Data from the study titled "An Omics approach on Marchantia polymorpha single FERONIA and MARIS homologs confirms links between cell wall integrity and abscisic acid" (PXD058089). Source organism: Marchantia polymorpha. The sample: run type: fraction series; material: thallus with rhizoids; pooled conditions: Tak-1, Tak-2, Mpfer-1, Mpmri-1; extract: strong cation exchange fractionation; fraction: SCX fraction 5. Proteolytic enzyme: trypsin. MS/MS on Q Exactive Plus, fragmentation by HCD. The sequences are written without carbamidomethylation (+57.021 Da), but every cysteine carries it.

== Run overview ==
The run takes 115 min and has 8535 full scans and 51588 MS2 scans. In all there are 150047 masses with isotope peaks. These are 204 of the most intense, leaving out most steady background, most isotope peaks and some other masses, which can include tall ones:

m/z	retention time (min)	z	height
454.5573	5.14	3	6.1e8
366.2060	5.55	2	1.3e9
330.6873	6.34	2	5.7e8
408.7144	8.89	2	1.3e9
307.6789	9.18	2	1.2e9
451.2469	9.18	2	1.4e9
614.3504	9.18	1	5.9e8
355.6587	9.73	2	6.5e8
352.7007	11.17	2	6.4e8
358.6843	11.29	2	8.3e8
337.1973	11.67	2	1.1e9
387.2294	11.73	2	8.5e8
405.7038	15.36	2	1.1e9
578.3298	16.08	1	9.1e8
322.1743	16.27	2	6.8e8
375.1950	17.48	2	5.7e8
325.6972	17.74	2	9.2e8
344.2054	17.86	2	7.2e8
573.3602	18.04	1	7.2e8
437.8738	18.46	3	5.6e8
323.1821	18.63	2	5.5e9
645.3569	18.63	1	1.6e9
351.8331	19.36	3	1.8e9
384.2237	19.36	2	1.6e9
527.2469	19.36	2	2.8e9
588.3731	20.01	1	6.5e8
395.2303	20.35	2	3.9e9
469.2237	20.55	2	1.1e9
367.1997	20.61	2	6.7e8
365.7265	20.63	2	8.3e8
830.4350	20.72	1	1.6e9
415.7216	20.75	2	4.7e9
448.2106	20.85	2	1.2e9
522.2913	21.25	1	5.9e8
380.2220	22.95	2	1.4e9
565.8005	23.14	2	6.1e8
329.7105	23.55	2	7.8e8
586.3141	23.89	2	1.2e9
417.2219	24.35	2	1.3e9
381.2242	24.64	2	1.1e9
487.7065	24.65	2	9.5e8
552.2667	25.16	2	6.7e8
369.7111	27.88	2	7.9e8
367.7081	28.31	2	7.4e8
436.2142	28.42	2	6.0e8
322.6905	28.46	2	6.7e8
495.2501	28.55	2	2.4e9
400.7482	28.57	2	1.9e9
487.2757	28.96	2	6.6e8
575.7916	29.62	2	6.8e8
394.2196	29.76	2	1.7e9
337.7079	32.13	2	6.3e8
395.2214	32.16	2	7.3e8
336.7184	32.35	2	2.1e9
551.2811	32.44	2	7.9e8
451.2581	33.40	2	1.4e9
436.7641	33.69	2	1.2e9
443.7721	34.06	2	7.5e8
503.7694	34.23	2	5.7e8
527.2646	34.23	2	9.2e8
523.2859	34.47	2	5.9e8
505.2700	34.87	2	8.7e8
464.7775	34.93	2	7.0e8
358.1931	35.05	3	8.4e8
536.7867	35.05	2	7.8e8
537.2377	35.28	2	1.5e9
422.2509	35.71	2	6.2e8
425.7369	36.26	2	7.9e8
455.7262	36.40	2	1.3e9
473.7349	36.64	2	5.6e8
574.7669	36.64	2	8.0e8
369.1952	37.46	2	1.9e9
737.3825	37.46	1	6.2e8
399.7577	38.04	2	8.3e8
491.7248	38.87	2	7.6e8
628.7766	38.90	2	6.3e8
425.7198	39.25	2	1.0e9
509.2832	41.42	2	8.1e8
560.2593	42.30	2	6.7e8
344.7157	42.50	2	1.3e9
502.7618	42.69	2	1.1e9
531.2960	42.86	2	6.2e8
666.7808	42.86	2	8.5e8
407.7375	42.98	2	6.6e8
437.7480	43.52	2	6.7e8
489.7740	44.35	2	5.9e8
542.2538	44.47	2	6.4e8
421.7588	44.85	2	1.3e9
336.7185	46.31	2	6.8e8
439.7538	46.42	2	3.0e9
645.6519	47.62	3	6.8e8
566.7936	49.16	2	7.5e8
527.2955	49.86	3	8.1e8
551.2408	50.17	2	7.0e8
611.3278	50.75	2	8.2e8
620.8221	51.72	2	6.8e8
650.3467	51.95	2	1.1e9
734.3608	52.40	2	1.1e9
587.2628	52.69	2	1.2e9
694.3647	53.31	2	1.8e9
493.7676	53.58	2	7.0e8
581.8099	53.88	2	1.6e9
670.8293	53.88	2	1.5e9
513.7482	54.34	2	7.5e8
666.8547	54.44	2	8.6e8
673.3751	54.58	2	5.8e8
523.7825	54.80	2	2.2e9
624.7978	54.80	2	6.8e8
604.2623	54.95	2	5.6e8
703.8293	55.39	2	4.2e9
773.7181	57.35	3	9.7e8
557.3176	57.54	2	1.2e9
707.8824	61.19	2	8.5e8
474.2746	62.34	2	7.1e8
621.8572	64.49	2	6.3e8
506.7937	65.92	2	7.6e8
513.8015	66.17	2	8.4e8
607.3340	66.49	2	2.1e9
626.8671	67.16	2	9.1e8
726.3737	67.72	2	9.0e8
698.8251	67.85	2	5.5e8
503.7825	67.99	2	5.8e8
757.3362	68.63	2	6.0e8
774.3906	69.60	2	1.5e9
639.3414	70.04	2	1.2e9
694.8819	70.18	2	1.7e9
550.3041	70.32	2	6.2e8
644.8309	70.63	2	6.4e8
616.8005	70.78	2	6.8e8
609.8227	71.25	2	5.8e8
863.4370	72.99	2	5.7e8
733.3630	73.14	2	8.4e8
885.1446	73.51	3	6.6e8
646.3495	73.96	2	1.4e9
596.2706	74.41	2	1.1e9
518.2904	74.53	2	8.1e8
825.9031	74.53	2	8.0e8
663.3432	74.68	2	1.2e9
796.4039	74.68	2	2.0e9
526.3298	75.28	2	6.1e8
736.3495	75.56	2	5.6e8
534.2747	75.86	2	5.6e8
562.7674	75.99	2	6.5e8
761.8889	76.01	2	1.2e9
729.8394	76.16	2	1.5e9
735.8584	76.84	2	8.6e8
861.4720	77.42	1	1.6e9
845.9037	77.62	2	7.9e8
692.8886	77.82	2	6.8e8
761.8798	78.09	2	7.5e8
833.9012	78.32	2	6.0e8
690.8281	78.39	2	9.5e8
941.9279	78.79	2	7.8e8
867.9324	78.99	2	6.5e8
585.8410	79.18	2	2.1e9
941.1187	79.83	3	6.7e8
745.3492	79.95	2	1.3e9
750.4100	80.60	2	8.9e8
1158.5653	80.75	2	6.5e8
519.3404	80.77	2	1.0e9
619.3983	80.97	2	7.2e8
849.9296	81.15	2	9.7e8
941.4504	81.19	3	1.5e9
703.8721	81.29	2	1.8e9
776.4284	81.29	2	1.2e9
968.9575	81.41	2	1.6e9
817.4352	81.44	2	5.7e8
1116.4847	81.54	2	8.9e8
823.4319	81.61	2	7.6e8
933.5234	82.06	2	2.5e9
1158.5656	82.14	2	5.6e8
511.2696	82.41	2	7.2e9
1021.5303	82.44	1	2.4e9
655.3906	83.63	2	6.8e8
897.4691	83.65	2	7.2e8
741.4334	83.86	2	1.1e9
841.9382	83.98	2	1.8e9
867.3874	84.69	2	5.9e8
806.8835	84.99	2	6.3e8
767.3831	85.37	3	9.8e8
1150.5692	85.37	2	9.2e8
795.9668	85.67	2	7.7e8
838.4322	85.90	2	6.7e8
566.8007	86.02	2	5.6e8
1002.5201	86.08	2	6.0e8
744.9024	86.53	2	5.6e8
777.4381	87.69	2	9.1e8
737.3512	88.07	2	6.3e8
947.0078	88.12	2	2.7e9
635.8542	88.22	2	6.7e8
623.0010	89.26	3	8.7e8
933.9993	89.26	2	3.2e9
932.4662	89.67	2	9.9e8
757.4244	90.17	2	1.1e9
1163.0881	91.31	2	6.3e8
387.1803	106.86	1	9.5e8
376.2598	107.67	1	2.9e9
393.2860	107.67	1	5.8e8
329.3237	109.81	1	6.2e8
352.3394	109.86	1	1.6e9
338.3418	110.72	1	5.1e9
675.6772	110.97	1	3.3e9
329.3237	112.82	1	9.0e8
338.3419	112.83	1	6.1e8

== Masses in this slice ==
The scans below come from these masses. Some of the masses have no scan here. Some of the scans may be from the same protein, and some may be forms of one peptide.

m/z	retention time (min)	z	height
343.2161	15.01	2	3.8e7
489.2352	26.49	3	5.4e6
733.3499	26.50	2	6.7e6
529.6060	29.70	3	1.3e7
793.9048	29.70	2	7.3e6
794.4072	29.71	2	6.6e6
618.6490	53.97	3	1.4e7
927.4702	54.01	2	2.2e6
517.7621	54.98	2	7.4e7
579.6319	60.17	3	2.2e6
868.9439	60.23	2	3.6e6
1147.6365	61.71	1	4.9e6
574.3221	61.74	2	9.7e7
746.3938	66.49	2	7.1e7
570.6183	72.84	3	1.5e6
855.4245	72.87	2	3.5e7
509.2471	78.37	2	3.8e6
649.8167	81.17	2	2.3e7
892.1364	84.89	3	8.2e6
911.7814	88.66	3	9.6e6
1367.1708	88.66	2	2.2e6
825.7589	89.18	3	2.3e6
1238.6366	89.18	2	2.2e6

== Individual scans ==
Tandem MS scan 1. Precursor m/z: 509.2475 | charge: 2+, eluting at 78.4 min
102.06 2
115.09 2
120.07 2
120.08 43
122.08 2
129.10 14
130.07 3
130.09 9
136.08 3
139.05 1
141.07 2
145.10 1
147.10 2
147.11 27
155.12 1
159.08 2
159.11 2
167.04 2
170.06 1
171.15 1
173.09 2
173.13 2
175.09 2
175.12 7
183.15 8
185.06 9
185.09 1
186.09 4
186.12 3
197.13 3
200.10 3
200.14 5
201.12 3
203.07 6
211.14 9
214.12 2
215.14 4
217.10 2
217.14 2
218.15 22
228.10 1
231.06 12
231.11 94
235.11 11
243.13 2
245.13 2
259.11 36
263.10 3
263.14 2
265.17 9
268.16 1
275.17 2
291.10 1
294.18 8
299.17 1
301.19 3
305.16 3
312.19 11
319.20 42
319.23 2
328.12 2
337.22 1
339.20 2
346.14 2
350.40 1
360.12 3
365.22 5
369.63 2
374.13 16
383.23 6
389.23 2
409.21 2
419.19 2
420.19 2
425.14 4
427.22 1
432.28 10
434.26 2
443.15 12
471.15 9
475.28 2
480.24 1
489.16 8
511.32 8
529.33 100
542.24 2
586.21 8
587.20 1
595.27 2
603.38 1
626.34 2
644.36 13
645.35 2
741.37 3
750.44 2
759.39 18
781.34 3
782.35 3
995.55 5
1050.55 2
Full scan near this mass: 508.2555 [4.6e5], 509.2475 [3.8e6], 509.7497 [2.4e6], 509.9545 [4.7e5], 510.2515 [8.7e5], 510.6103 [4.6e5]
First choice: [-17.0265]-QFDDPLTAK
ID confidence: 0.99
From: Uncharacterized protein (AXG93_1962s1700, A0A176WF98)
Peaks accounted for:
147.11  y1
218.15  y2
319.20  y3
432.28  y4
529.33  y5
265.17  y5^2
644.36  y6
759.39  y7
259.11  b2
374.13  b3
489.16  b4
586.21  b5
129.10  y1-H2O
130.09  y1-NH3
200.14  y2-H2O
201.12  y2-NH3
301.19  y3-H2O
511.32  y5-H2O
741.37  y7-H2O
471.15  b4-H2O
231.11  a2
346.14  a3
145.10  int(TA-CO)
173.09  int(TA)
183.15  int(PL-CO)
197.13  int(LT-H2O)
203.07  int(DD-CO)
211.14  int(PL)
215.14  int(LT)
231.06  int(DD)
235.11  int(FD-CO)
263.10  int(FD)
294.18  int(PLT-H2O)
312.19  int(PLT)
383.23  int(PLTA)
427.22  int(DPLT)
120.08  imm(F)

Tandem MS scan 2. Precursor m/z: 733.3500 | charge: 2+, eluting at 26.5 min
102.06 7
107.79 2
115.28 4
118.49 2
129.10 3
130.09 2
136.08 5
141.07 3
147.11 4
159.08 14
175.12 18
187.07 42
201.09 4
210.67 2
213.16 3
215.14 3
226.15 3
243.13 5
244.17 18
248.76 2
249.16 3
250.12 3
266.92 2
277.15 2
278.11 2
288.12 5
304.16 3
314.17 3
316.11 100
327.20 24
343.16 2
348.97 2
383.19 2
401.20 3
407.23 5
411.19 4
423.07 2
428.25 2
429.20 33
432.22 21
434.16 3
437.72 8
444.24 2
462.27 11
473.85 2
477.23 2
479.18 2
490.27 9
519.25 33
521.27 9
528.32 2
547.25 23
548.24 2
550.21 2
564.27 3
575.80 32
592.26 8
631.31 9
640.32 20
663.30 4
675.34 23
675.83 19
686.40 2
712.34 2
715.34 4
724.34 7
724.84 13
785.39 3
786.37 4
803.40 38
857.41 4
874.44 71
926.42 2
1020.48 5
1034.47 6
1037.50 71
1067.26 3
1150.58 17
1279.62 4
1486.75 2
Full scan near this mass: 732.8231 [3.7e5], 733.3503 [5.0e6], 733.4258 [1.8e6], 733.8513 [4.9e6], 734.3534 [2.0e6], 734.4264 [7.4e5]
First choice: DAELYAQKDQER
ID confidence: 0.99
From: Uncharacterized protein (AXG93_1962s1700, A0A176WF98)
Peaks accounted for:
175.12  y1
304.16  y2
432.22  y3
547.25  y4
675.34  y5
803.40  y6
874.44  y7
437.72  y7^2
1037.50  y8
519.25  y8^2
1150.58  y9
575.80  y9^2
1279.62  y10
640.32  y10^2
675.83  y11^2
187.07  b2
316.11  b3
429.20  b4
592.26  b5
663.30  b6
1034.47  b9
785.39  y6-H2O
786.37  y6-NH3
857.41  y7-NH3
1020.48  y8-NH3
631.31  y10-H2O^2
411.19  b4-H2O
159.08  a2
288.12  a3
401.20  a4
564.27  a5
724.34  parent-H2O^2
724.84  parent-NH3^2
201.09  int(AE)
215.14  int(EL-CO)
243.13  int(EL)
249.16  int(LY-CO)
277.15  int(LY)
314.17  int(AEL)
477.23  int(AELY)
102.06  imm(E)
136.08  imm(Y)

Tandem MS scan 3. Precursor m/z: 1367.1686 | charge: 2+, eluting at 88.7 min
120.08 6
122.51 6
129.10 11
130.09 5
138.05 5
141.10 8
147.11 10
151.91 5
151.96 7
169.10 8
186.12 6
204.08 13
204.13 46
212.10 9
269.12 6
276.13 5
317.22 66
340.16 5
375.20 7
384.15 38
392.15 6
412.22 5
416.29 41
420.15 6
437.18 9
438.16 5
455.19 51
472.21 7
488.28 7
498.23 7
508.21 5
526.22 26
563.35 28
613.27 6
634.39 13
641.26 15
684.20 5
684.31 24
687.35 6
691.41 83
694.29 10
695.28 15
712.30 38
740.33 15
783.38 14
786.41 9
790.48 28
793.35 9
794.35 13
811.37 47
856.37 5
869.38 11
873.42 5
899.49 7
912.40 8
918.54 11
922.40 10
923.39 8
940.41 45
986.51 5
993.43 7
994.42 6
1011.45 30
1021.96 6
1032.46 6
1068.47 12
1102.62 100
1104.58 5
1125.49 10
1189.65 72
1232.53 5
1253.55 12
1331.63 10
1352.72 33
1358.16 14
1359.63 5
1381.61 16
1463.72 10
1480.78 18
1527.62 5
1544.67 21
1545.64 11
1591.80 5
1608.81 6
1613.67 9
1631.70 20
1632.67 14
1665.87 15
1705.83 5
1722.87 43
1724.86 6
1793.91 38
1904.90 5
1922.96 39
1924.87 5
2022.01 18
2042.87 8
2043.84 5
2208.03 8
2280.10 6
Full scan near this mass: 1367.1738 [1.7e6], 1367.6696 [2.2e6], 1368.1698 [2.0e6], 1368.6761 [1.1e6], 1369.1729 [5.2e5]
First choice: APNGDAWVEAGGQQYSPSQVGAFVLGK
ID confidence: 0.99
From: Uncharacterized protein (AXG93_1962s1700, A0A176WF98)
Peaks accounted for:
147.11  y1
204.13  y2
317.22  y3
416.29  y4
563.35  y5
634.39  y6
691.41  y7
790.48  y8
918.54  y9
1102.62  y11
1189.65  y12
1352.72  y13
1480.78  y14
1665.87  y16
1722.87  y17
1793.91  y18
1922.96  y19
2022.01  y20
169.10  b2
340.16  b4
455.19  b5
526.22  b6
712.30  b7
811.37  b8
940.41  b9
1011.45  b10
1068.47  b11
1125.49  b12
1253.55  b13
1381.61  b14
1544.67  b15
1631.70  b16
129.10  y1-H2O
130.09  y1-NH3
186.12  y2-H2O
1591.80  y15-NH3
437.18  b5-H2O
438.16  b5-NH3
508.21  b6-H2O
694.29  b7-H2O
793.35  b8-H2O
794.35  b8-NH3
922.40  b9-H2O
923.39  b9-NH3
993.43  b10-H2O
994.42  b10-NH3
141.10  a2
498.23  a6
684.31  a7
783.38  a8
1358.16  parent-H2O^2
212.10  int(PN)
269.12  int(PNG)
276.13  int(GAF)
375.20  int(VGAF)
384.15  int(PNGD)
412.22  int(PSQV)
641.26  int(PNGDAW)
120.08  imm(F)

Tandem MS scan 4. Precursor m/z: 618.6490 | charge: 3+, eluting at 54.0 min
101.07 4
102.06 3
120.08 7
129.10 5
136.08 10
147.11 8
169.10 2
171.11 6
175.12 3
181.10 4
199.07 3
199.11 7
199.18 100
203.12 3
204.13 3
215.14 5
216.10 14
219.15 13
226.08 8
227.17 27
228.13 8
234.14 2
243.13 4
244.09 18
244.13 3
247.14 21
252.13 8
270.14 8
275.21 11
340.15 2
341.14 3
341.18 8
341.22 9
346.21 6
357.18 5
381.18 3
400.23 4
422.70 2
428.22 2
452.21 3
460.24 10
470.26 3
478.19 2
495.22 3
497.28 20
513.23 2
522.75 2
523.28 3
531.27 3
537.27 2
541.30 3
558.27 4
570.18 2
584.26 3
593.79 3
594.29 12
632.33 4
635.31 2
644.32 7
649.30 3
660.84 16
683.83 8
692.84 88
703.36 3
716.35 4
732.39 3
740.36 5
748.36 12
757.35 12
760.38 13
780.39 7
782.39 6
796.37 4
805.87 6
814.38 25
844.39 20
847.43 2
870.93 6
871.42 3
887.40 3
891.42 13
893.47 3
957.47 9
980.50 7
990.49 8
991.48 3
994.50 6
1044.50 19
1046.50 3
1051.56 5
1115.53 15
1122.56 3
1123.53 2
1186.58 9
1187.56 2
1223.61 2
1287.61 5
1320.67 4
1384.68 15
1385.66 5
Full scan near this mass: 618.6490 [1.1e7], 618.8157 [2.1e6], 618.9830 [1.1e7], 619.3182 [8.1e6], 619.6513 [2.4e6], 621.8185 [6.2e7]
First choice: IINEPTAASLSYGM[+15.9949]DKK
ID confidence: 0.99
From: Uncharacterized protein (AXG93_1962s1700, A0A176WF98)
Peaks accounted for:
147.11  y1
275.21  y2
537.27  y4
594.29  y5
757.35  y6
844.39  y7
422.70  y7^2
957.47  y8
1044.50  y9
522.75  y9^2
1115.53  y10
558.27  y10^2
1186.58  y11
593.79  y11^2
1287.61  y12
644.32  y12^2
1384.68  y13
692.84  y13^2
814.38  y15^2
870.93  y16^2
227.17  b2
341.22  b3
470.26  b4
129.10  y1-H2O
780.39  y7-CH4SO
893.47  y8-CH4SO
980.50  y9-CH4SO
635.31  y12-H2O^2
660.84  y13-CH4SO^2
683.83  y13-H2O^2
748.36  y14-H2O^2
782.39  y15-CH4SO^2
805.87  y15-NH3^2
199.18  a2
171.11  int(PT-CO)
181.10  int(PT-H2O)
199.11  int(PT)
216.10  int(NE-CO)
226.08  int(NE-H2O)
228.13  int(IN)
244.09  int(NE)
244.13  int(DK)
252.13  int(PTA-H2O)
270.14  int(PTA)
341.14  int(NEP)
341.18  int(PTAA)
357.18  int(INE)
428.22  int(PTAAS)
541.30  int(PTAASL)
102.06  imm(E)
136.08  imm(Y)

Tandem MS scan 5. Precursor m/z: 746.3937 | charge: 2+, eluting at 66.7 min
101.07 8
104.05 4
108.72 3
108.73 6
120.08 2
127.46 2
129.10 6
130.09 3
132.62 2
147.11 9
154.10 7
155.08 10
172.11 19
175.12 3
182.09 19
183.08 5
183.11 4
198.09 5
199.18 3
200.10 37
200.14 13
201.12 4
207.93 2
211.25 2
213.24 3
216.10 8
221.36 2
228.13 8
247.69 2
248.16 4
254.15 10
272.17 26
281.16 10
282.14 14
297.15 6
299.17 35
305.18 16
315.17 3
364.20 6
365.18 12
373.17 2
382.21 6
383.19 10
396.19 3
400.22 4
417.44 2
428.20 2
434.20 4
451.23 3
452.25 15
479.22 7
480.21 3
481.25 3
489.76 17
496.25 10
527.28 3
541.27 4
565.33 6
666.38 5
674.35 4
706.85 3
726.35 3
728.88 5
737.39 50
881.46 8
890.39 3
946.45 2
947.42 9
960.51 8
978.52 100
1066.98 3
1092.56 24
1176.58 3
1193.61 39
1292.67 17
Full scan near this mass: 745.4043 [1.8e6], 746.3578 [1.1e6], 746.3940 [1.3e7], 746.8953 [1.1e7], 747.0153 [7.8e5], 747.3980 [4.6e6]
First choice: QAVTNPTNTLFGTK
ID confidence: 0.99
From: Uncharacterized protein (AXG93_1962s1700, A0A176WF98)
Peaks accounted for:
147.11  y1
248.16  y2
305.18  y3
452.25  y4
565.33  y5
666.38  y6
881.46  y8
978.52  y9
489.76  y9^2
1092.56  y10
1193.61  y11
1292.67  y12
200.10  b2
299.17  b3
400.22  b4
129.10  y1-H2O
130.09  y1-NH3
960.51  y9-H2O
481.25  y9-NH3^2
1176.58  y11-NH3
182.09  b2-H2O
183.08  b2-NH3
281.16  b3-H2O
282.14  b3-NH3
382.21  b4-H2O
383.19  b4-NH3
496.25  b5-H2O
101.07  a1
172.11  a2
737.39  parent-H2O^2
183.11  int(VT-H2O)
198.09  int(TN-H2O)
201.12  int(VT)
216.10  int(TN)
297.15  int(VTN-H2O)
315.17  int(VTN)
527.28  int(PTNTL)
674.35  int(PTNTLF)
120.08  imm(F)

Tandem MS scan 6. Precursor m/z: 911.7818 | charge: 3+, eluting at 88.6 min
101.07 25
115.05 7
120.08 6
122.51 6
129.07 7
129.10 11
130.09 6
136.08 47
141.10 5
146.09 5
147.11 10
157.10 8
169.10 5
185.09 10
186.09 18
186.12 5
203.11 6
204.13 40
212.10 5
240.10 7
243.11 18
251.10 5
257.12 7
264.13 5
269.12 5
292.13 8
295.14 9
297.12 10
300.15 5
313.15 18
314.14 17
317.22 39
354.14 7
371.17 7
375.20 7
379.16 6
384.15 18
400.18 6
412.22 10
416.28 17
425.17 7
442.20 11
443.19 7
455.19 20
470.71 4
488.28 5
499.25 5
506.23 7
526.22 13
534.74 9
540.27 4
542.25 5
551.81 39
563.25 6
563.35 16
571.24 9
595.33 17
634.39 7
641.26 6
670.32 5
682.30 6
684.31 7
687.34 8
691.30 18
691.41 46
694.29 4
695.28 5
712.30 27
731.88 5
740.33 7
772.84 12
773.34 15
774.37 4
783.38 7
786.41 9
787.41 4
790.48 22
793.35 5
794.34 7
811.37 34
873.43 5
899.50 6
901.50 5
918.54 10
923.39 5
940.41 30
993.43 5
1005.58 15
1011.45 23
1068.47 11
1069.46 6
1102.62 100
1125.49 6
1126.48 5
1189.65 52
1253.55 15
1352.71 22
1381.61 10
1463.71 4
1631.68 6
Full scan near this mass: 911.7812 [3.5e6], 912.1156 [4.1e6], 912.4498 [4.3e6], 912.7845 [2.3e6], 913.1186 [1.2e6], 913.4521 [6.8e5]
Same neutral mass as scan 3, at another charge and at about the same time. Shared peaks include that scan's y5, y6, y7, y8, y9, y11, y12 and y13.
First choice: APNGDAWVEAGGQQYSPSQVGAFVLGK
ID confidence: 0.95
From: Uncharacterized protein (AXG93_1962s1700, A0A176WF98)
Peaks accounted for:
147.11  y1
204.13  y2
317.22  y3
416.28  y4
563.35  y5
634.39  y6
691.41  y7
790.48  y8
918.54  y9
1005.58  y10
1102.62  y11
551.81  y11^2
1189.65  y12
595.33  y12^2
1352.71  y13
169.10  b2
455.19  b5
526.22  b6
712.30  b7
811.37  b8
940.41  b9
1011.45  b10
1068.47  b11
1125.49  b12
1253.55  b13
1381.61  b14
129.10  y1-H2O
130.09  y1-NH3
186.12  y2-H2O
731.88  y14-H2O^2
694.29  b7-H2O
695.28  b7-NH3
793.35  b8-H2O
794.34  b8-NH3
923.39  b9-NH3
993.43  b10-H2O
141.10  a2
684.31  a7
783.38  a8
115.05  int(GG)
129.07  int(AG)
157.10  int(VG)
185.09  int(SP)
186.09  int(GQ)
212.10  int(PN)
243.11  int(GGQ)
251.10  int(YS)
257.12  int(QQ)
264.13  int(QY-CO)
269.12  int(PNG)
292.13  int(QY)
295.14  int(PSQ-H2O)
300.15  int(VEA)
313.15  int(PSQ)
314.14  int(GQQ)
371.17  int(GGQQ)
375.20  int(VGAF)
379.16  int(QYS)
384.15  int(PNGD)
400.18  int(SPSQ)
412.22  int(PSQV)
540.27  int(PSQVGA)
641.26  int(PNGDAW)
101.07  imm(Q)
120.08  imm(F)
136.08  imm(Y)

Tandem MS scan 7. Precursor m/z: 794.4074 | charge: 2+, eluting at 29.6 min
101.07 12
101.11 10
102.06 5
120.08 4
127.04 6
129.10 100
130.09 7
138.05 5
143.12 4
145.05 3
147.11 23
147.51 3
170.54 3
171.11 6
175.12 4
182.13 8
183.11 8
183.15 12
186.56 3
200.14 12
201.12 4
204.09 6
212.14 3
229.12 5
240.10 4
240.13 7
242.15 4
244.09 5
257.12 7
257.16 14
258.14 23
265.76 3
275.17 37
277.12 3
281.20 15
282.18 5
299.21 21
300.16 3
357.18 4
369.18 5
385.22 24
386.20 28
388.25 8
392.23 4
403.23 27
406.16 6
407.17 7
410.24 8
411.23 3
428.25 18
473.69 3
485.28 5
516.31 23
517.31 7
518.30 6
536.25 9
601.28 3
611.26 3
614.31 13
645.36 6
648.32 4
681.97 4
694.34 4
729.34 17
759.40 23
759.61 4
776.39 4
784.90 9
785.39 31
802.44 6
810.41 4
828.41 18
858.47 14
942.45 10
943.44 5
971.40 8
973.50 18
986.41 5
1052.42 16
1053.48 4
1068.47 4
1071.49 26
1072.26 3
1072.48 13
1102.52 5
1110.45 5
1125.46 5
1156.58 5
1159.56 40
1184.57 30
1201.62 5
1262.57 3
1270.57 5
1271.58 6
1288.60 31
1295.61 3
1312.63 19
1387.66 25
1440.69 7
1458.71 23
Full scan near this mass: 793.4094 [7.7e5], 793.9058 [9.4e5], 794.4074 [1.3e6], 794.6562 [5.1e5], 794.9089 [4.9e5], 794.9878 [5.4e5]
First choice: KAVEGEDVNEIQQK as its M+1 isotope
ID confidence: 0.99
From: Uncharacterized protein (AXG93_1962s1700, A0A176WF98)
Peaks accounted for:
147.11  y1
275.17  y2
403.23  y3
516.31  y4
645.36  y5
759.40  y6
858.47  y7
973.50  y8
1102.52  y9
1159.56  y10
1288.60  y11
1387.66  y12
694.34  y12^2
1458.71  y13
200.14  b2
299.21  b3
428.25  b4
485.28  b5
614.31  b6
729.34  b7
828.41  b8
942.45  b9
1071.49  b10
536.25  b10^2
1184.57  b11
1312.63  b12
1440.69  b13
129.10  y1-H2O
130.09  y1-NH3
257.16  y2-H2O
258.14  y2-NH3
385.22  y3-H2O
386.20  y3-NH3
1270.57  y11-H2O
1271.58  y11-NH3
182.13  b2-H2O
183.11  b2-NH3
281.20  b3-H2O
282.18  b3-NH3
410.24  b4-H2O
810.41  b8-H2O
1053.48  b10-H2O
1295.61  b12-NH3
648.32  b12-NH3^2
101.11  a1
1156.58  a11
784.90  parent-H2O^2
785.39  parent-NH3^2
143.12  int(AV-CO)
171.11  int(AV)
201.12  int(VE-CO)
229.12  int(VE)
242.15  int(IQ)
244.09  int(NE)
257.12  int(QQ)
300.16  int(AVE)
357.18  int(NEI)
101.07  imm(Q)
102.06  imm(E)

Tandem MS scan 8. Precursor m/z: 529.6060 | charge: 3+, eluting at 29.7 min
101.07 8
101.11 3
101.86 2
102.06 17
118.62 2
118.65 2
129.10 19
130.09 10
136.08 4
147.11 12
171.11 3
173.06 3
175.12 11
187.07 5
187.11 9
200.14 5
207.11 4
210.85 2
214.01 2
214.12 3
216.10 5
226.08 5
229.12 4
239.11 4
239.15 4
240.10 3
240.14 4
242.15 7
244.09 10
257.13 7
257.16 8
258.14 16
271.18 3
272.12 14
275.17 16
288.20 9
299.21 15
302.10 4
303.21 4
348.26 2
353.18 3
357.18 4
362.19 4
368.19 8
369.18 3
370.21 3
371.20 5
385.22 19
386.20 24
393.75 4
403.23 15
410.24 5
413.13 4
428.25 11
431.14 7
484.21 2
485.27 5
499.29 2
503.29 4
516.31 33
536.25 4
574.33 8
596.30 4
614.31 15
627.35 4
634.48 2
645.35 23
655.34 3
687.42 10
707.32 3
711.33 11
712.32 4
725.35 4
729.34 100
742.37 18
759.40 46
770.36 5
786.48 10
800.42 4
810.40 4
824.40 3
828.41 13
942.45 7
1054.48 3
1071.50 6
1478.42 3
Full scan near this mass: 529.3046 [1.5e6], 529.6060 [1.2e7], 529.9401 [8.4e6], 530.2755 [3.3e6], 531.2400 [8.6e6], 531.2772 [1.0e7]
First choice: KAVEGEDVNEIQQK
ID confidence: 0.99
From: Uncharacterized protein (AXG93_1962s1700, A0A176WF98)
Peaks accounted for:
147.11  y1
275.17  y2
403.23  y3
516.31  y4
645.35  y5
759.40  y6
200.14  b2
299.21  b3
428.25  b4
485.27  b5
614.31  b6
729.34  b7
828.41  b8
942.45  b9
1071.50  b10
536.25  b10^2
129.10  y1-H2O
130.09  y1-NH3
257.16  y2-H2O
258.14  y2-NH3
385.22  y3-H2O
386.20  y3-NH3
499.29  y4-NH3
627.35  y5-H2O
742.37  y6-NH3
371.20  y6-H2O^2
410.24  b4-H2O
596.30  b6-H2O
711.33  b7-H2O
712.32  b7-NH3
810.40  b8-H2O
1054.48  b10-NH3
101.11  a1
800.42  a8
171.11  int(AV)
187.07  int(EG)
214.12  int(VN)
216.10  int(NE-CO)
226.08  int(NE-H2O)
229.12  int(VE)
242.15  int(IQ)
244.09  int(NE)
257.13  int(QQ)
302.10  int(GED)
357.18  int(NEI)
370.21  int(IQQ)
431.14  int(EGED)
101.07  imm(Q)
102.06  imm(E)

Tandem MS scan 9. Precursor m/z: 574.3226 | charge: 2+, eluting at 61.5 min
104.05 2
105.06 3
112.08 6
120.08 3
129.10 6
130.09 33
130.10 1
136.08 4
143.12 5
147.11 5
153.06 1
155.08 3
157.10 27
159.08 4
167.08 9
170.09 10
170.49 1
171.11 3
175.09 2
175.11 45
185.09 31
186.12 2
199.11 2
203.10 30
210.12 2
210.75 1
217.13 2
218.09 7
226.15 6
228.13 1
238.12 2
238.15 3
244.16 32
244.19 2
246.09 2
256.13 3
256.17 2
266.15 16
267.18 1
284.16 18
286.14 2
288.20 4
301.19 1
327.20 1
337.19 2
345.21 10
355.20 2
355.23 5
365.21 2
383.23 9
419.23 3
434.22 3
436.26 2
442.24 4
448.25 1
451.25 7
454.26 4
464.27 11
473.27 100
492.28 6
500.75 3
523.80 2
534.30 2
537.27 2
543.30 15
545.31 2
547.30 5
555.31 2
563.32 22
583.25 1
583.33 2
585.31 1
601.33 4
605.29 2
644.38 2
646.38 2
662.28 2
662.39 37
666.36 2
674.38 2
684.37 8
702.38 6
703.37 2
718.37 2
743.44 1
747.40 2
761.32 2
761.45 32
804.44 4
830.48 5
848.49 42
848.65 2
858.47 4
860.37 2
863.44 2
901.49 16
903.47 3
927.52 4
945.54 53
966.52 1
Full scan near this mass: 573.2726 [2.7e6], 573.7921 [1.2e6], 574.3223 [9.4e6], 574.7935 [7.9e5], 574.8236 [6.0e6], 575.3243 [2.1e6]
First choice: TTPSVVAFTPK
ID confidence: 0.99
From: Uncharacterized protein (AXG93_1962s1700, A0A176WF98)
Peaks accounted for:
147.11  y1
244.16  y2
345.21  y3
492.28  y4
563.32  y5
662.39  y6
761.45  y7
848.49  y8
945.54  y9
473.27  y9^2
523.80  y10^2
203.10  b2
129.10  y1-H2O
130.09  y1-NH3
226.15  y2-H2O
327.20  y3-H2O
545.31  y5-H2O
644.38  y6-H2O
743.44  y7-H2O
830.48  y8-H2O
927.52  y9-H2O
464.27  y9-H2O^2
185.09  b2-H2O
175.11  a2
143.12  int(VA-CO)
171.11  int(VA)
199.11  int(TP)
266.15  int(PSV-H2O)
284.16  int(PSV)
286.14  int(TPS)
383.23  int(PSVV)
419.23  int(VAFT)
454.26  int(PSVVA)
601.33  int(PSVVAF)
120.08  imm(F)

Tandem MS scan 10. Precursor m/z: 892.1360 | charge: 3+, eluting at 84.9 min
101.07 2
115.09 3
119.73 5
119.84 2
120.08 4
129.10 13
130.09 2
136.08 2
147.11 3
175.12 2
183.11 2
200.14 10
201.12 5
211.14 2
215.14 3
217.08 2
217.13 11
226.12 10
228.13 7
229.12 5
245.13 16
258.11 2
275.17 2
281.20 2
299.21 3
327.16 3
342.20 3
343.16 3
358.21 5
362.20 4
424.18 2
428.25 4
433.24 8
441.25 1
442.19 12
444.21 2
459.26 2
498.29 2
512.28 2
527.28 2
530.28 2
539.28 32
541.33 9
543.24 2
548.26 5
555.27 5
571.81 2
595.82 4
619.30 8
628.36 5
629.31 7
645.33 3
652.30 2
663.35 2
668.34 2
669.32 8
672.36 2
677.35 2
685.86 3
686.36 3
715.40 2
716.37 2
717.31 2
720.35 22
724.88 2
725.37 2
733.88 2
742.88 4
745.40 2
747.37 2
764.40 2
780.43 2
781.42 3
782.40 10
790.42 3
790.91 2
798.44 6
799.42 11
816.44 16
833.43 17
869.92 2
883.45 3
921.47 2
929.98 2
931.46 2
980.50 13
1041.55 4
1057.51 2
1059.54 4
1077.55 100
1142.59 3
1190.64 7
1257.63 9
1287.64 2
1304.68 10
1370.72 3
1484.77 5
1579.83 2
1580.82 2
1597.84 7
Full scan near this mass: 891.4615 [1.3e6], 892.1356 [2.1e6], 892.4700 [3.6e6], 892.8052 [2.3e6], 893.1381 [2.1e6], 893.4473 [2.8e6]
First choice: AKVELSSTPQTDINLPFITADASGAK
ID confidence: 0.99
From: Uncharacterized protein (AXG93_1962s1700, A0A176WF98)
Peaks accounted for:
147.11  y1
275.17  y3
362.20  y4
433.24  y5
548.26  y6
619.30  y7
720.35  y8
833.43  y9
980.50  y10
1077.55  y11
539.28  y11^2
1190.64  y12
595.82  y12^2
1304.68  y13
929.98  y18^2
200.14  b2
299.21  b3
428.25  b4
541.33  b5
628.36  b6
715.40  b7
816.44  b8
1041.55  b10
571.81  b11^2
1257.63  b12
629.31  b12^2
1370.72  b13
685.86  b13^2
1484.77  b14
742.88  b14^2
1597.84  b15
799.42  b15^2
129.10  y1-H2O
130.09  y1-NH3
201.12  y2-NH3
1059.54  y11-H2O
1287.64  y13-NH3
183.11  b2-NH3
281.20  b3-H2O
798.44  b8-H2O
677.35  b13-NH3^2
733.88  b14-H2O^2
1579.83  b15-H2O
1580.82  b15-NH3
790.42  b15-H2O^2
790.91  b15-NH3^2
211.14  int(LP)
215.14  int(IT)
217.08  int(TD)
217.13  int(PF-CO)
226.12  int(PQ)
228.13  int(IN)
229.12  int(VE)
245.13  int(PF)
258.11  int(ADA)
327.16  int(TPQ)
342.20  int(VEL)
343.16  int(DIN)
358.21  int(LPF)
442.19  int(PQTD)
444.21  int(TDIN)
459.26  int(PFIT)
555.27  int(PQTDI)
645.33  int(PFITAD)
669.32  int(PQTDIN)
101.07  imm(Q)
120.08  imm(F)
686.36  b13^2 iso1

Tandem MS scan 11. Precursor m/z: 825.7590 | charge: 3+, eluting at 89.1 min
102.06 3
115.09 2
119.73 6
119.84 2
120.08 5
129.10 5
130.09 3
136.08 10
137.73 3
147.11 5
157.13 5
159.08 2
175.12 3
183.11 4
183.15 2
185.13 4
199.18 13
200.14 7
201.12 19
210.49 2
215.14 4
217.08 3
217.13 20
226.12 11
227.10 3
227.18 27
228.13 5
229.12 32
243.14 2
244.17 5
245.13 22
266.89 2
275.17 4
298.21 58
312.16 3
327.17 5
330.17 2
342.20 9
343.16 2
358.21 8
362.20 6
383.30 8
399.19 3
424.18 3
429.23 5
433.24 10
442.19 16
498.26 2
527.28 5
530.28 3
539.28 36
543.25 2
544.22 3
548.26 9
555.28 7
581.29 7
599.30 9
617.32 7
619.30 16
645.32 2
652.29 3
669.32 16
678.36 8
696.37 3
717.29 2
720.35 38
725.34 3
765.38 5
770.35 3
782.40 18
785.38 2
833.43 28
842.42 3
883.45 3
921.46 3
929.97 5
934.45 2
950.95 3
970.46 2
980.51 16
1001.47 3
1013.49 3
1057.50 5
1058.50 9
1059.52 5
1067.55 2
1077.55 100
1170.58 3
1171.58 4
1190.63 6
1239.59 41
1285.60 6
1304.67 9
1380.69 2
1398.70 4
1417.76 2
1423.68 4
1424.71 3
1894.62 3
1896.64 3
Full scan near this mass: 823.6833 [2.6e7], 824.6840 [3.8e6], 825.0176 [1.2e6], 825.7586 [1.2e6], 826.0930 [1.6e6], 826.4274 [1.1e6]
Against scan 10, the neutral mass is about 199.13 Da lighter. Recurring here: scan 10's y8, y9, y10, y11, y11^2, y12, y13 and y18^2. Moved by the same mass: scan 10's b4 to 229.12 (b2 here), b5 to 342.20 (b3 here), b6 to 429.23 (b4 here), b8 to 617.32 (b6 here), b10 to 842.42 (b8 here).
First choice: VELSSTPQTDINLPFITADASGAK
ID confidence: 0.99
From: Uncharacterized protein (AXG93_1962s1700, A0A176WF98)
Peaks accounted for:
147.11  y1
275.17  y3
362.20  y4
433.24  y5
548.26  y6
619.30  y7
720.35  y8
833.43  y9
980.51  y10
1077.55  y11
539.28  y11^2
1190.63  y12
1304.67  y13
1417.76  y14
929.97  y18^2
1067.55  y21^2
229.12  b2
342.20  b3
429.23  b4
617.32  b6
842.42  b8
1058.50  b10
1171.58  b11
1285.60  b12
1398.70  b13
129.10  y1-H2O
130.09  y1-NH3
200.14  y2-H2O
530.28  y11-H2O^2
921.46  y18-NH3^2
498.26  b5-H2O
599.30  b6-H2O
1380.69  b13-H2O
201.12  a2
159.08  int(AS)
215.14  int(IT)
217.08  int(TD)
217.13  int(PF-CO)
226.12  int(PQ)
228.13  int(IN)
243.14  int(EL)
245.13  int(PF)
312.16  int(ELS-H2O)
327.17  int(TPQ)
330.17  int(ELS)
343.16  int(DIN)
358.21  int(LPF)
442.19  int(PQTD)
555.28  int(PQTDI)
645.32  int(PFITAD)
669.32  int(PQTDIN)
102.06  imm(E)
120.08  imm(F)

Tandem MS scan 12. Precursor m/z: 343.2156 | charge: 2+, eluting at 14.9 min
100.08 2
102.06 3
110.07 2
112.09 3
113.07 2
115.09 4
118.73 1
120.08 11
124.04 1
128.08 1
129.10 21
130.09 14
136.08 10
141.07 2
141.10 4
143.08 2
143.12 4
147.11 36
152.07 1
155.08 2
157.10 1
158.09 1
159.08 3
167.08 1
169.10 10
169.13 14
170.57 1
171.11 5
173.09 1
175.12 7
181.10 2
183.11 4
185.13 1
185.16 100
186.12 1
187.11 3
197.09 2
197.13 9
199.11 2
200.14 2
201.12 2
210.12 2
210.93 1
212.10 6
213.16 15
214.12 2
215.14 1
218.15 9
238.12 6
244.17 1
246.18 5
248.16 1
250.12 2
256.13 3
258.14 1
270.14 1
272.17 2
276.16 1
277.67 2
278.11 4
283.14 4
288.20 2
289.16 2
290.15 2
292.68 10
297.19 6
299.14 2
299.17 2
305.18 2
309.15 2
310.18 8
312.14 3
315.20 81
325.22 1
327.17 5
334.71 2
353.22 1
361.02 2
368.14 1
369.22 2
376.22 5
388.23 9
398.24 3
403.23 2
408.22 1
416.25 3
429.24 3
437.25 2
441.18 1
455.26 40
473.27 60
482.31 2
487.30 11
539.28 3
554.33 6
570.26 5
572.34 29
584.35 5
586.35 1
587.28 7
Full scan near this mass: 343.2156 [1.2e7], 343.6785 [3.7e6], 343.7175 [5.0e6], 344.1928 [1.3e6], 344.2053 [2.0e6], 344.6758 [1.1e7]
First choice: LVGTPAK
ID confidence: 0.98
From: Uncharacterized protein (AXG93_1962s1700, A0A176WF98)
Peaks accounted for:
147.11  y1
218.15  y2
315.20  y3
416.25  y4
473.27  y5
572.34  y6
213.16  b2
129.10  y1-H2O
130.09  y1-NH3
200.14  y2-H2O
201.12  y2-NH3
297.19  y3-H2O
398.24  y4-H2O
455.26  y5-H2O
554.33  y6-H2O
277.67  y6-H2O^2
353.22  b4-H2O
185.16  a2
141.07  int(GT-H2O)
141.10  int(PA-CO)
157.10  int(VG)
159.08  int(GT)
169.10  int(PA)
171.11  int(TP-CO)
181.10  int(TP-H2O)
199.11  int(TP)
238.12  int(GTP-H2O)
256.13  int(GTP)
258.14  int(VGT)
270.14  int(TPA)
327.17  int(GTPA)

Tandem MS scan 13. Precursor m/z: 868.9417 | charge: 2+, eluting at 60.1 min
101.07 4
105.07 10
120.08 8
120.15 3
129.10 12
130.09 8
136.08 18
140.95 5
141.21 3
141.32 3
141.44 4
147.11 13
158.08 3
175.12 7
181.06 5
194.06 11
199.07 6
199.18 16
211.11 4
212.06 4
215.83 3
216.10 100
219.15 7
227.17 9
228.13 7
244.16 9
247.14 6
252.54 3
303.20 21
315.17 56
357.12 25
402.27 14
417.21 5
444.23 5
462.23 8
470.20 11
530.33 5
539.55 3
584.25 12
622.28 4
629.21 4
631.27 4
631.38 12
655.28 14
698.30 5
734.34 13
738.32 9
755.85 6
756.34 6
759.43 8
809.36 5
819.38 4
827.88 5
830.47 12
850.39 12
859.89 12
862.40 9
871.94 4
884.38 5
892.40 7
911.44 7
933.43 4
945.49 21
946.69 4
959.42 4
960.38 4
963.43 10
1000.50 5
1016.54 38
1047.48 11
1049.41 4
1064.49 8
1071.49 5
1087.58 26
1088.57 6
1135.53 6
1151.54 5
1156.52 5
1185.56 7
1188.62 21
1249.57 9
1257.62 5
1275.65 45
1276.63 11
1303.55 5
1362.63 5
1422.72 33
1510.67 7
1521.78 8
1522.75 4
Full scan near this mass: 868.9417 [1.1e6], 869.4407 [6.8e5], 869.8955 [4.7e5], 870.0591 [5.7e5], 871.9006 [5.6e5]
First choice: SQVFSTAADAQTQVGVK
ID confidence: 0.99
From: Uncharacterized protein (AXG93_1962s1700, A0A176WF98)
Peaks accounted for:
147.11  y1
303.20  y3
402.27  y4
530.33  y5
631.38  y6
759.43  y7
830.47  y8
945.49  y9
1016.54  y10
1087.58  y11
1188.62  y12
1275.65  y13
1422.72  y14
1521.78  y15
216.10  b2
315.17  b3
462.23  b4
129.10  y1-H2O
130.09  y1-NH3
199.07  b2-NH3
444.23  b4-H2O
219.15  int(VF-CO)
228.13  int(QV)
247.14  int(VF)
101.07  imm(Q)
120.08  imm(F)

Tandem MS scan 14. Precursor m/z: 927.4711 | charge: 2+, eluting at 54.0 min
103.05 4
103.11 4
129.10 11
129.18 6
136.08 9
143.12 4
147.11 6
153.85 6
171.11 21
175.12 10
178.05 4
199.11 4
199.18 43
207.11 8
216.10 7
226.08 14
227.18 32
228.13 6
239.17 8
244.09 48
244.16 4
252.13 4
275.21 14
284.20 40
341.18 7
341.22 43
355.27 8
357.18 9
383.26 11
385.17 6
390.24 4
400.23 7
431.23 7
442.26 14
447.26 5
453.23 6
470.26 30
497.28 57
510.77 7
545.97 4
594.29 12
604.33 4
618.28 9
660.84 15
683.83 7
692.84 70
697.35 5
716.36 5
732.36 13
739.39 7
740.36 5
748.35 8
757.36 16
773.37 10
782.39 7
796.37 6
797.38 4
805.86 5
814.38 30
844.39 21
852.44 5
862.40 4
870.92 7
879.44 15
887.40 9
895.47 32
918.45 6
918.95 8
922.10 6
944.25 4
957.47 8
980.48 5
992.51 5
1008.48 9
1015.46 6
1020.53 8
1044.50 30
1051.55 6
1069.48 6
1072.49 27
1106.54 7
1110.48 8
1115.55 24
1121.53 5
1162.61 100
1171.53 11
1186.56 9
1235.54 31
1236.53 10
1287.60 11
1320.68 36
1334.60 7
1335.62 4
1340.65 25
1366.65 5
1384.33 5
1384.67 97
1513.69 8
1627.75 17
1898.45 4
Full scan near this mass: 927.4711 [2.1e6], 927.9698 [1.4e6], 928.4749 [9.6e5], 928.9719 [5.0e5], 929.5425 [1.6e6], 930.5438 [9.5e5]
The same neutral mass as scan 4, in a different charge state and at about the same time. The peaks in common include scan 4's y7, y8, y9, y10, y13, y13^2, y15^2 and y16^2.
First choice: IINEPTAASLSYGM[+15.9949]DKK
ID confidence: 0.99
From: Uncharacterized protein (AXG93_1962s1700, A0A176WF98)
Peaks accounted for:
147.11  y1
275.21  y2
390.24  y3
594.29  y5
757.36  y6
844.39  y7
957.47  y8
1044.50  y9
1115.55  y10
1384.67  y13
692.84  y13^2
1627.75  y15
814.38  y15^2
870.92  y16^2
227.18  b2
341.22  b3
470.26  b4
739.39  b7
129.10  y1-H2O
1320.68  y13-CH4SO
660.84  y13-CH4SO^2
683.83  y13-H2O^2
782.39  y15-CH4SO^2
805.86  y15-NH3^2
453.23  b4-NH3
199.18  a2
442.26  a4
895.47  parent-CH4SO^2
918.95  parent-NH3^2
171.11  int(PT-CO)
199.11  int(PT)
216.10  int(NE-CO)
226.08  int(NE-H2O)
228.13  int(IN)
244.09  int(NE)
341.18  int(PTAA)
357.18  int(INE)
136.08  imm(Y)

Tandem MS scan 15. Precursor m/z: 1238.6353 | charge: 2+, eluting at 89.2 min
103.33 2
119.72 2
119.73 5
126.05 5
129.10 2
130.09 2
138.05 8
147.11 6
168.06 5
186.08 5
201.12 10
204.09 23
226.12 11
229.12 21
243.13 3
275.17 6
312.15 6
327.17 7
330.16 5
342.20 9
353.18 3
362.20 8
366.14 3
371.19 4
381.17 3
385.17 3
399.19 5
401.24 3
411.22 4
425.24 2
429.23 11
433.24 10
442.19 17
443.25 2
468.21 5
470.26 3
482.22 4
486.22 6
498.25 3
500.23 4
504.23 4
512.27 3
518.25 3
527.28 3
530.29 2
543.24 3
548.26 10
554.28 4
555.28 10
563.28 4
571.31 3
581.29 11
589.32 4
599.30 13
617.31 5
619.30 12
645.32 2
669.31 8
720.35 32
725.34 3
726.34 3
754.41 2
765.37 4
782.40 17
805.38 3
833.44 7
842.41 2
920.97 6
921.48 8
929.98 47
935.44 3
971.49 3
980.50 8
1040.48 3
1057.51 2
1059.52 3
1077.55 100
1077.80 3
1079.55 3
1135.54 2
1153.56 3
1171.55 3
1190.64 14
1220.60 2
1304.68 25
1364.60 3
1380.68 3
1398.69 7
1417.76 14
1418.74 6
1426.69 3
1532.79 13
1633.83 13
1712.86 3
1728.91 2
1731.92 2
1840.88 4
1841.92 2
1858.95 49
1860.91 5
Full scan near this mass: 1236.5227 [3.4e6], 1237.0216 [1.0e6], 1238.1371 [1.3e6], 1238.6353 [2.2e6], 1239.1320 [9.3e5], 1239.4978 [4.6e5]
First choice: VELSSTPQTDINLPFITADASGAK as its M+1 isotope
ID confidence: 0.99
From: Uncharacterized protein (AXG93_1962s1700, A0A176WF98)
Peaks accounted for:
147.11  y1
275.17  y3
362.20  y4
433.24  y5
548.26  y6
619.30  y7
720.35  y8
833.44  y9
980.50  y10
1077.55  y11
1190.64  y12
1304.68  y13
1417.76  y14
1532.79  y15
1633.83  y16
1858.95  y18
929.98  y18^2
229.12  b2
342.20  b3
429.23  b4
617.31  b6
1398.69  b13
129.10  y1-H2O
130.09  y1-NH3
1841.92  y18-NH3
920.97  y18-H2O^2
921.48  y18-NH3^2
971.49  y19-H2O^2
411.22  b4-H2O
498.25  b5-H2O
599.30  b6-H2O
1040.48  b10-H2O
1153.56  b11-H2O
201.12  a2
401.24  a4
589.32  a6
226.12  int(PQ)
243.13  int(EL)
312.15  int(ELS-H2O)
327.17  int(TPQ)
330.16  int(ELS)
442.19  int(PQTD)
645.32  int(PFITAD)

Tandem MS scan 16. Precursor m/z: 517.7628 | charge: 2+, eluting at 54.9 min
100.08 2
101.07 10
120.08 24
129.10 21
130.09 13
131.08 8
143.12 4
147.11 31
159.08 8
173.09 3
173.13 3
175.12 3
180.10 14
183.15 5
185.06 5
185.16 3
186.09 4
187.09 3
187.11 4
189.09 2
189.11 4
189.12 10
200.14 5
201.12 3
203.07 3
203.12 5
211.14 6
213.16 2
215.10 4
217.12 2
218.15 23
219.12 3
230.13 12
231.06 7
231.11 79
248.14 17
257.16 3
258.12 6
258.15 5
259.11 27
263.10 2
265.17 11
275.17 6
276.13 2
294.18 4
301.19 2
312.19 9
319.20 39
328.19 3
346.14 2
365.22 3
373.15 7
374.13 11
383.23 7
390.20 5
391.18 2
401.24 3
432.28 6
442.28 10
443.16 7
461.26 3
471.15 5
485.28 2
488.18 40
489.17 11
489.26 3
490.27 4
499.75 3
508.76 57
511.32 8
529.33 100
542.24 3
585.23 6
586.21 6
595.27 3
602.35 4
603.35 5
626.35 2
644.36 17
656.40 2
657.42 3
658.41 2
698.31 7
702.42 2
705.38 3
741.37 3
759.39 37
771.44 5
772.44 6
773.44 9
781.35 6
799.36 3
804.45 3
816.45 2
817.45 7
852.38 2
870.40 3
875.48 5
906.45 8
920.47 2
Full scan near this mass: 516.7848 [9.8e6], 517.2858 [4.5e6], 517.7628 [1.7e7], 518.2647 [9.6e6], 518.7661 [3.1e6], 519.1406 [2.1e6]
Compared with scan 1, this peptide measures about 17.03 Da heavier. The peaks in common include that scan's y1, y2, y3, y4, y5, y5^2, y6 and y7. Shifted by that mass: that scan's b2 to 276.13.
First choice: QFDDPLTAK
ID confidence: 0.99
From: Uncharacterized protein (AXG93_1962s1700, A0A176WF98)
Peaks accounted for:
147.11  y1
218.15  y2
319.20  y3
432.28  y4
529.33  y5
265.17  y5^2
644.36  y6
759.39  y7
906.45  y8
276.13  b2
129.10  y1-H2O
130.09  y1-NH3
200.14  y2-H2O
201.12  y2-NH3
301.19  y3-H2O
511.32  y5-H2O
626.35  y6-H2O
741.37  y7-H2O
258.12  b2-H2O
259.11  b2-NH3
373.15  b3-H2O
374.13  b3-NH3
488.18  b4-H2O
489.17  b4-NH3
585.23  b5-H2O
586.21  b5-NH3
698.31  b6-H2O
799.36  b7-H2O
870.40  b8-H2O
101.07  a1
248.14  a2
508.76  parent-H2O^2
173.09  int(TA)
183.15  int(PL-CO)
203.07  int(DD-CO)
211.14  int(PL)
231.06  int(DD)
263.10  int(FD)
294.18  int(PLT-H2O)
312.19  int(PLT)
383.23  int(PLTA)
120.08  imm(F)

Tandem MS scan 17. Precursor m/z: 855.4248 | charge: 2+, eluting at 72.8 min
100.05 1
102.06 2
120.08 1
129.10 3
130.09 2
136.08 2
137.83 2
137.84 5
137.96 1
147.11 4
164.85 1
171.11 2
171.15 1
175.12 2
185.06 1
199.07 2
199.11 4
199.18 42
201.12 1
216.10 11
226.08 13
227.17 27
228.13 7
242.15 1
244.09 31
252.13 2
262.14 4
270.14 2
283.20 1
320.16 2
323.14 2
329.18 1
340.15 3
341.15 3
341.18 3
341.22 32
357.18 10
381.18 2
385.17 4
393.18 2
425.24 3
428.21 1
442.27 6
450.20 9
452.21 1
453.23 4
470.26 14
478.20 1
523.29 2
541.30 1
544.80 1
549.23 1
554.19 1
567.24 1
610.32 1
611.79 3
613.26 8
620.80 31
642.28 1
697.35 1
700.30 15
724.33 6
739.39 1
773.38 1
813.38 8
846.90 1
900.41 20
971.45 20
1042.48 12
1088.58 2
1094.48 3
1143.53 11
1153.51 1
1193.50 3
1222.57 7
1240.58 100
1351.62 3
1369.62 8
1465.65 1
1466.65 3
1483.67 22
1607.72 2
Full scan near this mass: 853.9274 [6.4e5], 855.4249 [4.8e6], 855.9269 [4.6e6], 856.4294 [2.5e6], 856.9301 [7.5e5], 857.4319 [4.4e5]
Against scan 4, this peptide measures about 144.09 Da lighter. The peaks in common include scan 4's b2, b3, b4 and y1. Shifted by that mass: that scan's y4 to 393.18 (y3 here), y5 to 450.20 (y4 here), y6 to 613.26 (y5 here), y7 to 700.30 (y6 here), y8 to 813.38 (y7 here).
First choice: IINEPTAASLSYGMDK
ID confidence: 0.99
From: Uncharacterized protein (AXG93_1962s1700, A0A176WF98)
Peaks accounted for:
147.11  y1
262.14  y2
393.18  y3
450.20  y4
613.26  y5
700.30  y6
813.38  y7
900.41  y8
971.45  y9
1042.48  y10
1143.53  y11
1240.58  y12
620.80  y12^2
1369.62  y13
1483.67  y14
227.17  b2
341.22  b3
470.26  b4
739.39  b7
129.10  y1-H2O
130.09  y1-NH3
1222.57  y12-H2O
611.79  y12-H2O^2
1351.62  y13-H2O
1465.65  y14-H2O
1466.65  y14-NH3
453.23  b4-NH3
199.18  a2
442.27  a4
846.90  parent-NH3^2
171.11  int(PT-CO)
199.11  int(PT)
201.12  int(SL)
216.10  int(NE-CO)
226.08  int(NE-H2O)
228.13  int(IN)
244.09  int(NE)
252.13  int(PTA-H2O)
270.14  int(PTA)
323.14  int(NEP-H2O)
341.15  int(NEP)
341.18  int(PTAA)
357.18  int(INE)
428.21  int(PTAAS)
541.30  int(PTAASL)
102.06  imm(E)
136.08  imm(Y)

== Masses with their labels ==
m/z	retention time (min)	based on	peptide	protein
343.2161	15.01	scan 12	LVGTPAK	Uncharacterized protein (A0A176WF98)
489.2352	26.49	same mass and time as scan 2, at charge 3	DAELYAQKDQER	Uncharacterized protein (A0A176WF98)
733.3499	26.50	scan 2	DAELYAQKDQER	Uncharacterized protein (A0A176WF98)
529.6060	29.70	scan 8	KAVEGEDVNEIQQK	Uncharacterized protein (A0A176WF98)
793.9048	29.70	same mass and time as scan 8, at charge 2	KAVEGEDVNEIQQK	Uncharacterized protein (A0A176WF98)
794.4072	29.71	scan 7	KAVEGEDVNEIQQK as its M+1 isotope	Uncharacterized protein (A0A176WF98)
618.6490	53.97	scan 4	IINEPTAASLSYGM[+15.9949]DKK	Uncharacterized protein (A0A176WF98)
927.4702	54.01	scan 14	IINEPTAASLSYGM[+15.9949]DKK	Uncharacterized protein (A0A176WF98)
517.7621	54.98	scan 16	QFDDPLTAK	Uncharacterized protein (A0A176WF98)
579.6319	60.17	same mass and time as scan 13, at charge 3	SQVFSTAADAQTQVGVK	Uncharacterized protein (A0A176WF98)
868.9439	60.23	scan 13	SQVFSTAADAQTQVGVK	Uncharacterized protein (A0A176WF98)
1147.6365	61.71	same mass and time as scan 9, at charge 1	TTPSVVAFTPK	Uncharacterized protein (A0A176WF98)
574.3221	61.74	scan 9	TTPSVVAFTPK	Uncharacterized protein (A0A176WF98)
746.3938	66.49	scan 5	QAVTNPTNTLFGTK	Uncharacterized protein (A0A176WF98)
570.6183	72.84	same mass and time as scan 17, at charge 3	IINEPTAASLSYGMDK	Uncharacterized protein (A0A176WF98)
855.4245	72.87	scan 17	IINEPTAASLSYGMDK	Uncharacterized protein (A0A176WF98)
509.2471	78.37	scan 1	[-17.0265]-QFDDPLTAK	Uncharacterized protein (A0A176WF98)
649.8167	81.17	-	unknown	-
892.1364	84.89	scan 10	AKVELSSTPQTDINLPFITADASGAK	Uncharacterized protein (A0A176WF98)
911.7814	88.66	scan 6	APNGDAWVEAGGQQYSPSQVGAFVLGK	Uncharacterized protein (A0A176WF98)
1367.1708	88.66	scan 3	APNGDAWVEAGGQQYSPSQVGAFVLGK	Uncharacterized protein (A0A176WF98)
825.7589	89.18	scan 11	VELSSTPQTDINLPFITADASGAK	Uncharacterized protein (A0A176WF98)
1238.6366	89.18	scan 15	VELSSTPQTDINLPFITADASGAK as its M+1 isotope	Uncharacterized protein (A0A176WF98)

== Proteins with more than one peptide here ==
- Scans 1, 2, 3, 4, 5, 6, 7, 8, 9, 10, 11, 12, 13, 14, 15, 16 and 17: 12 peptides of Uncharacterized protein (AXG93_1962s1700, A0A176WF98). These scans cover residues 99-109, 113-119, 121-134, 140-148, 160-186, 232-248, 327-352, 481-497, 576-587 and 632-645 of its 690 residues.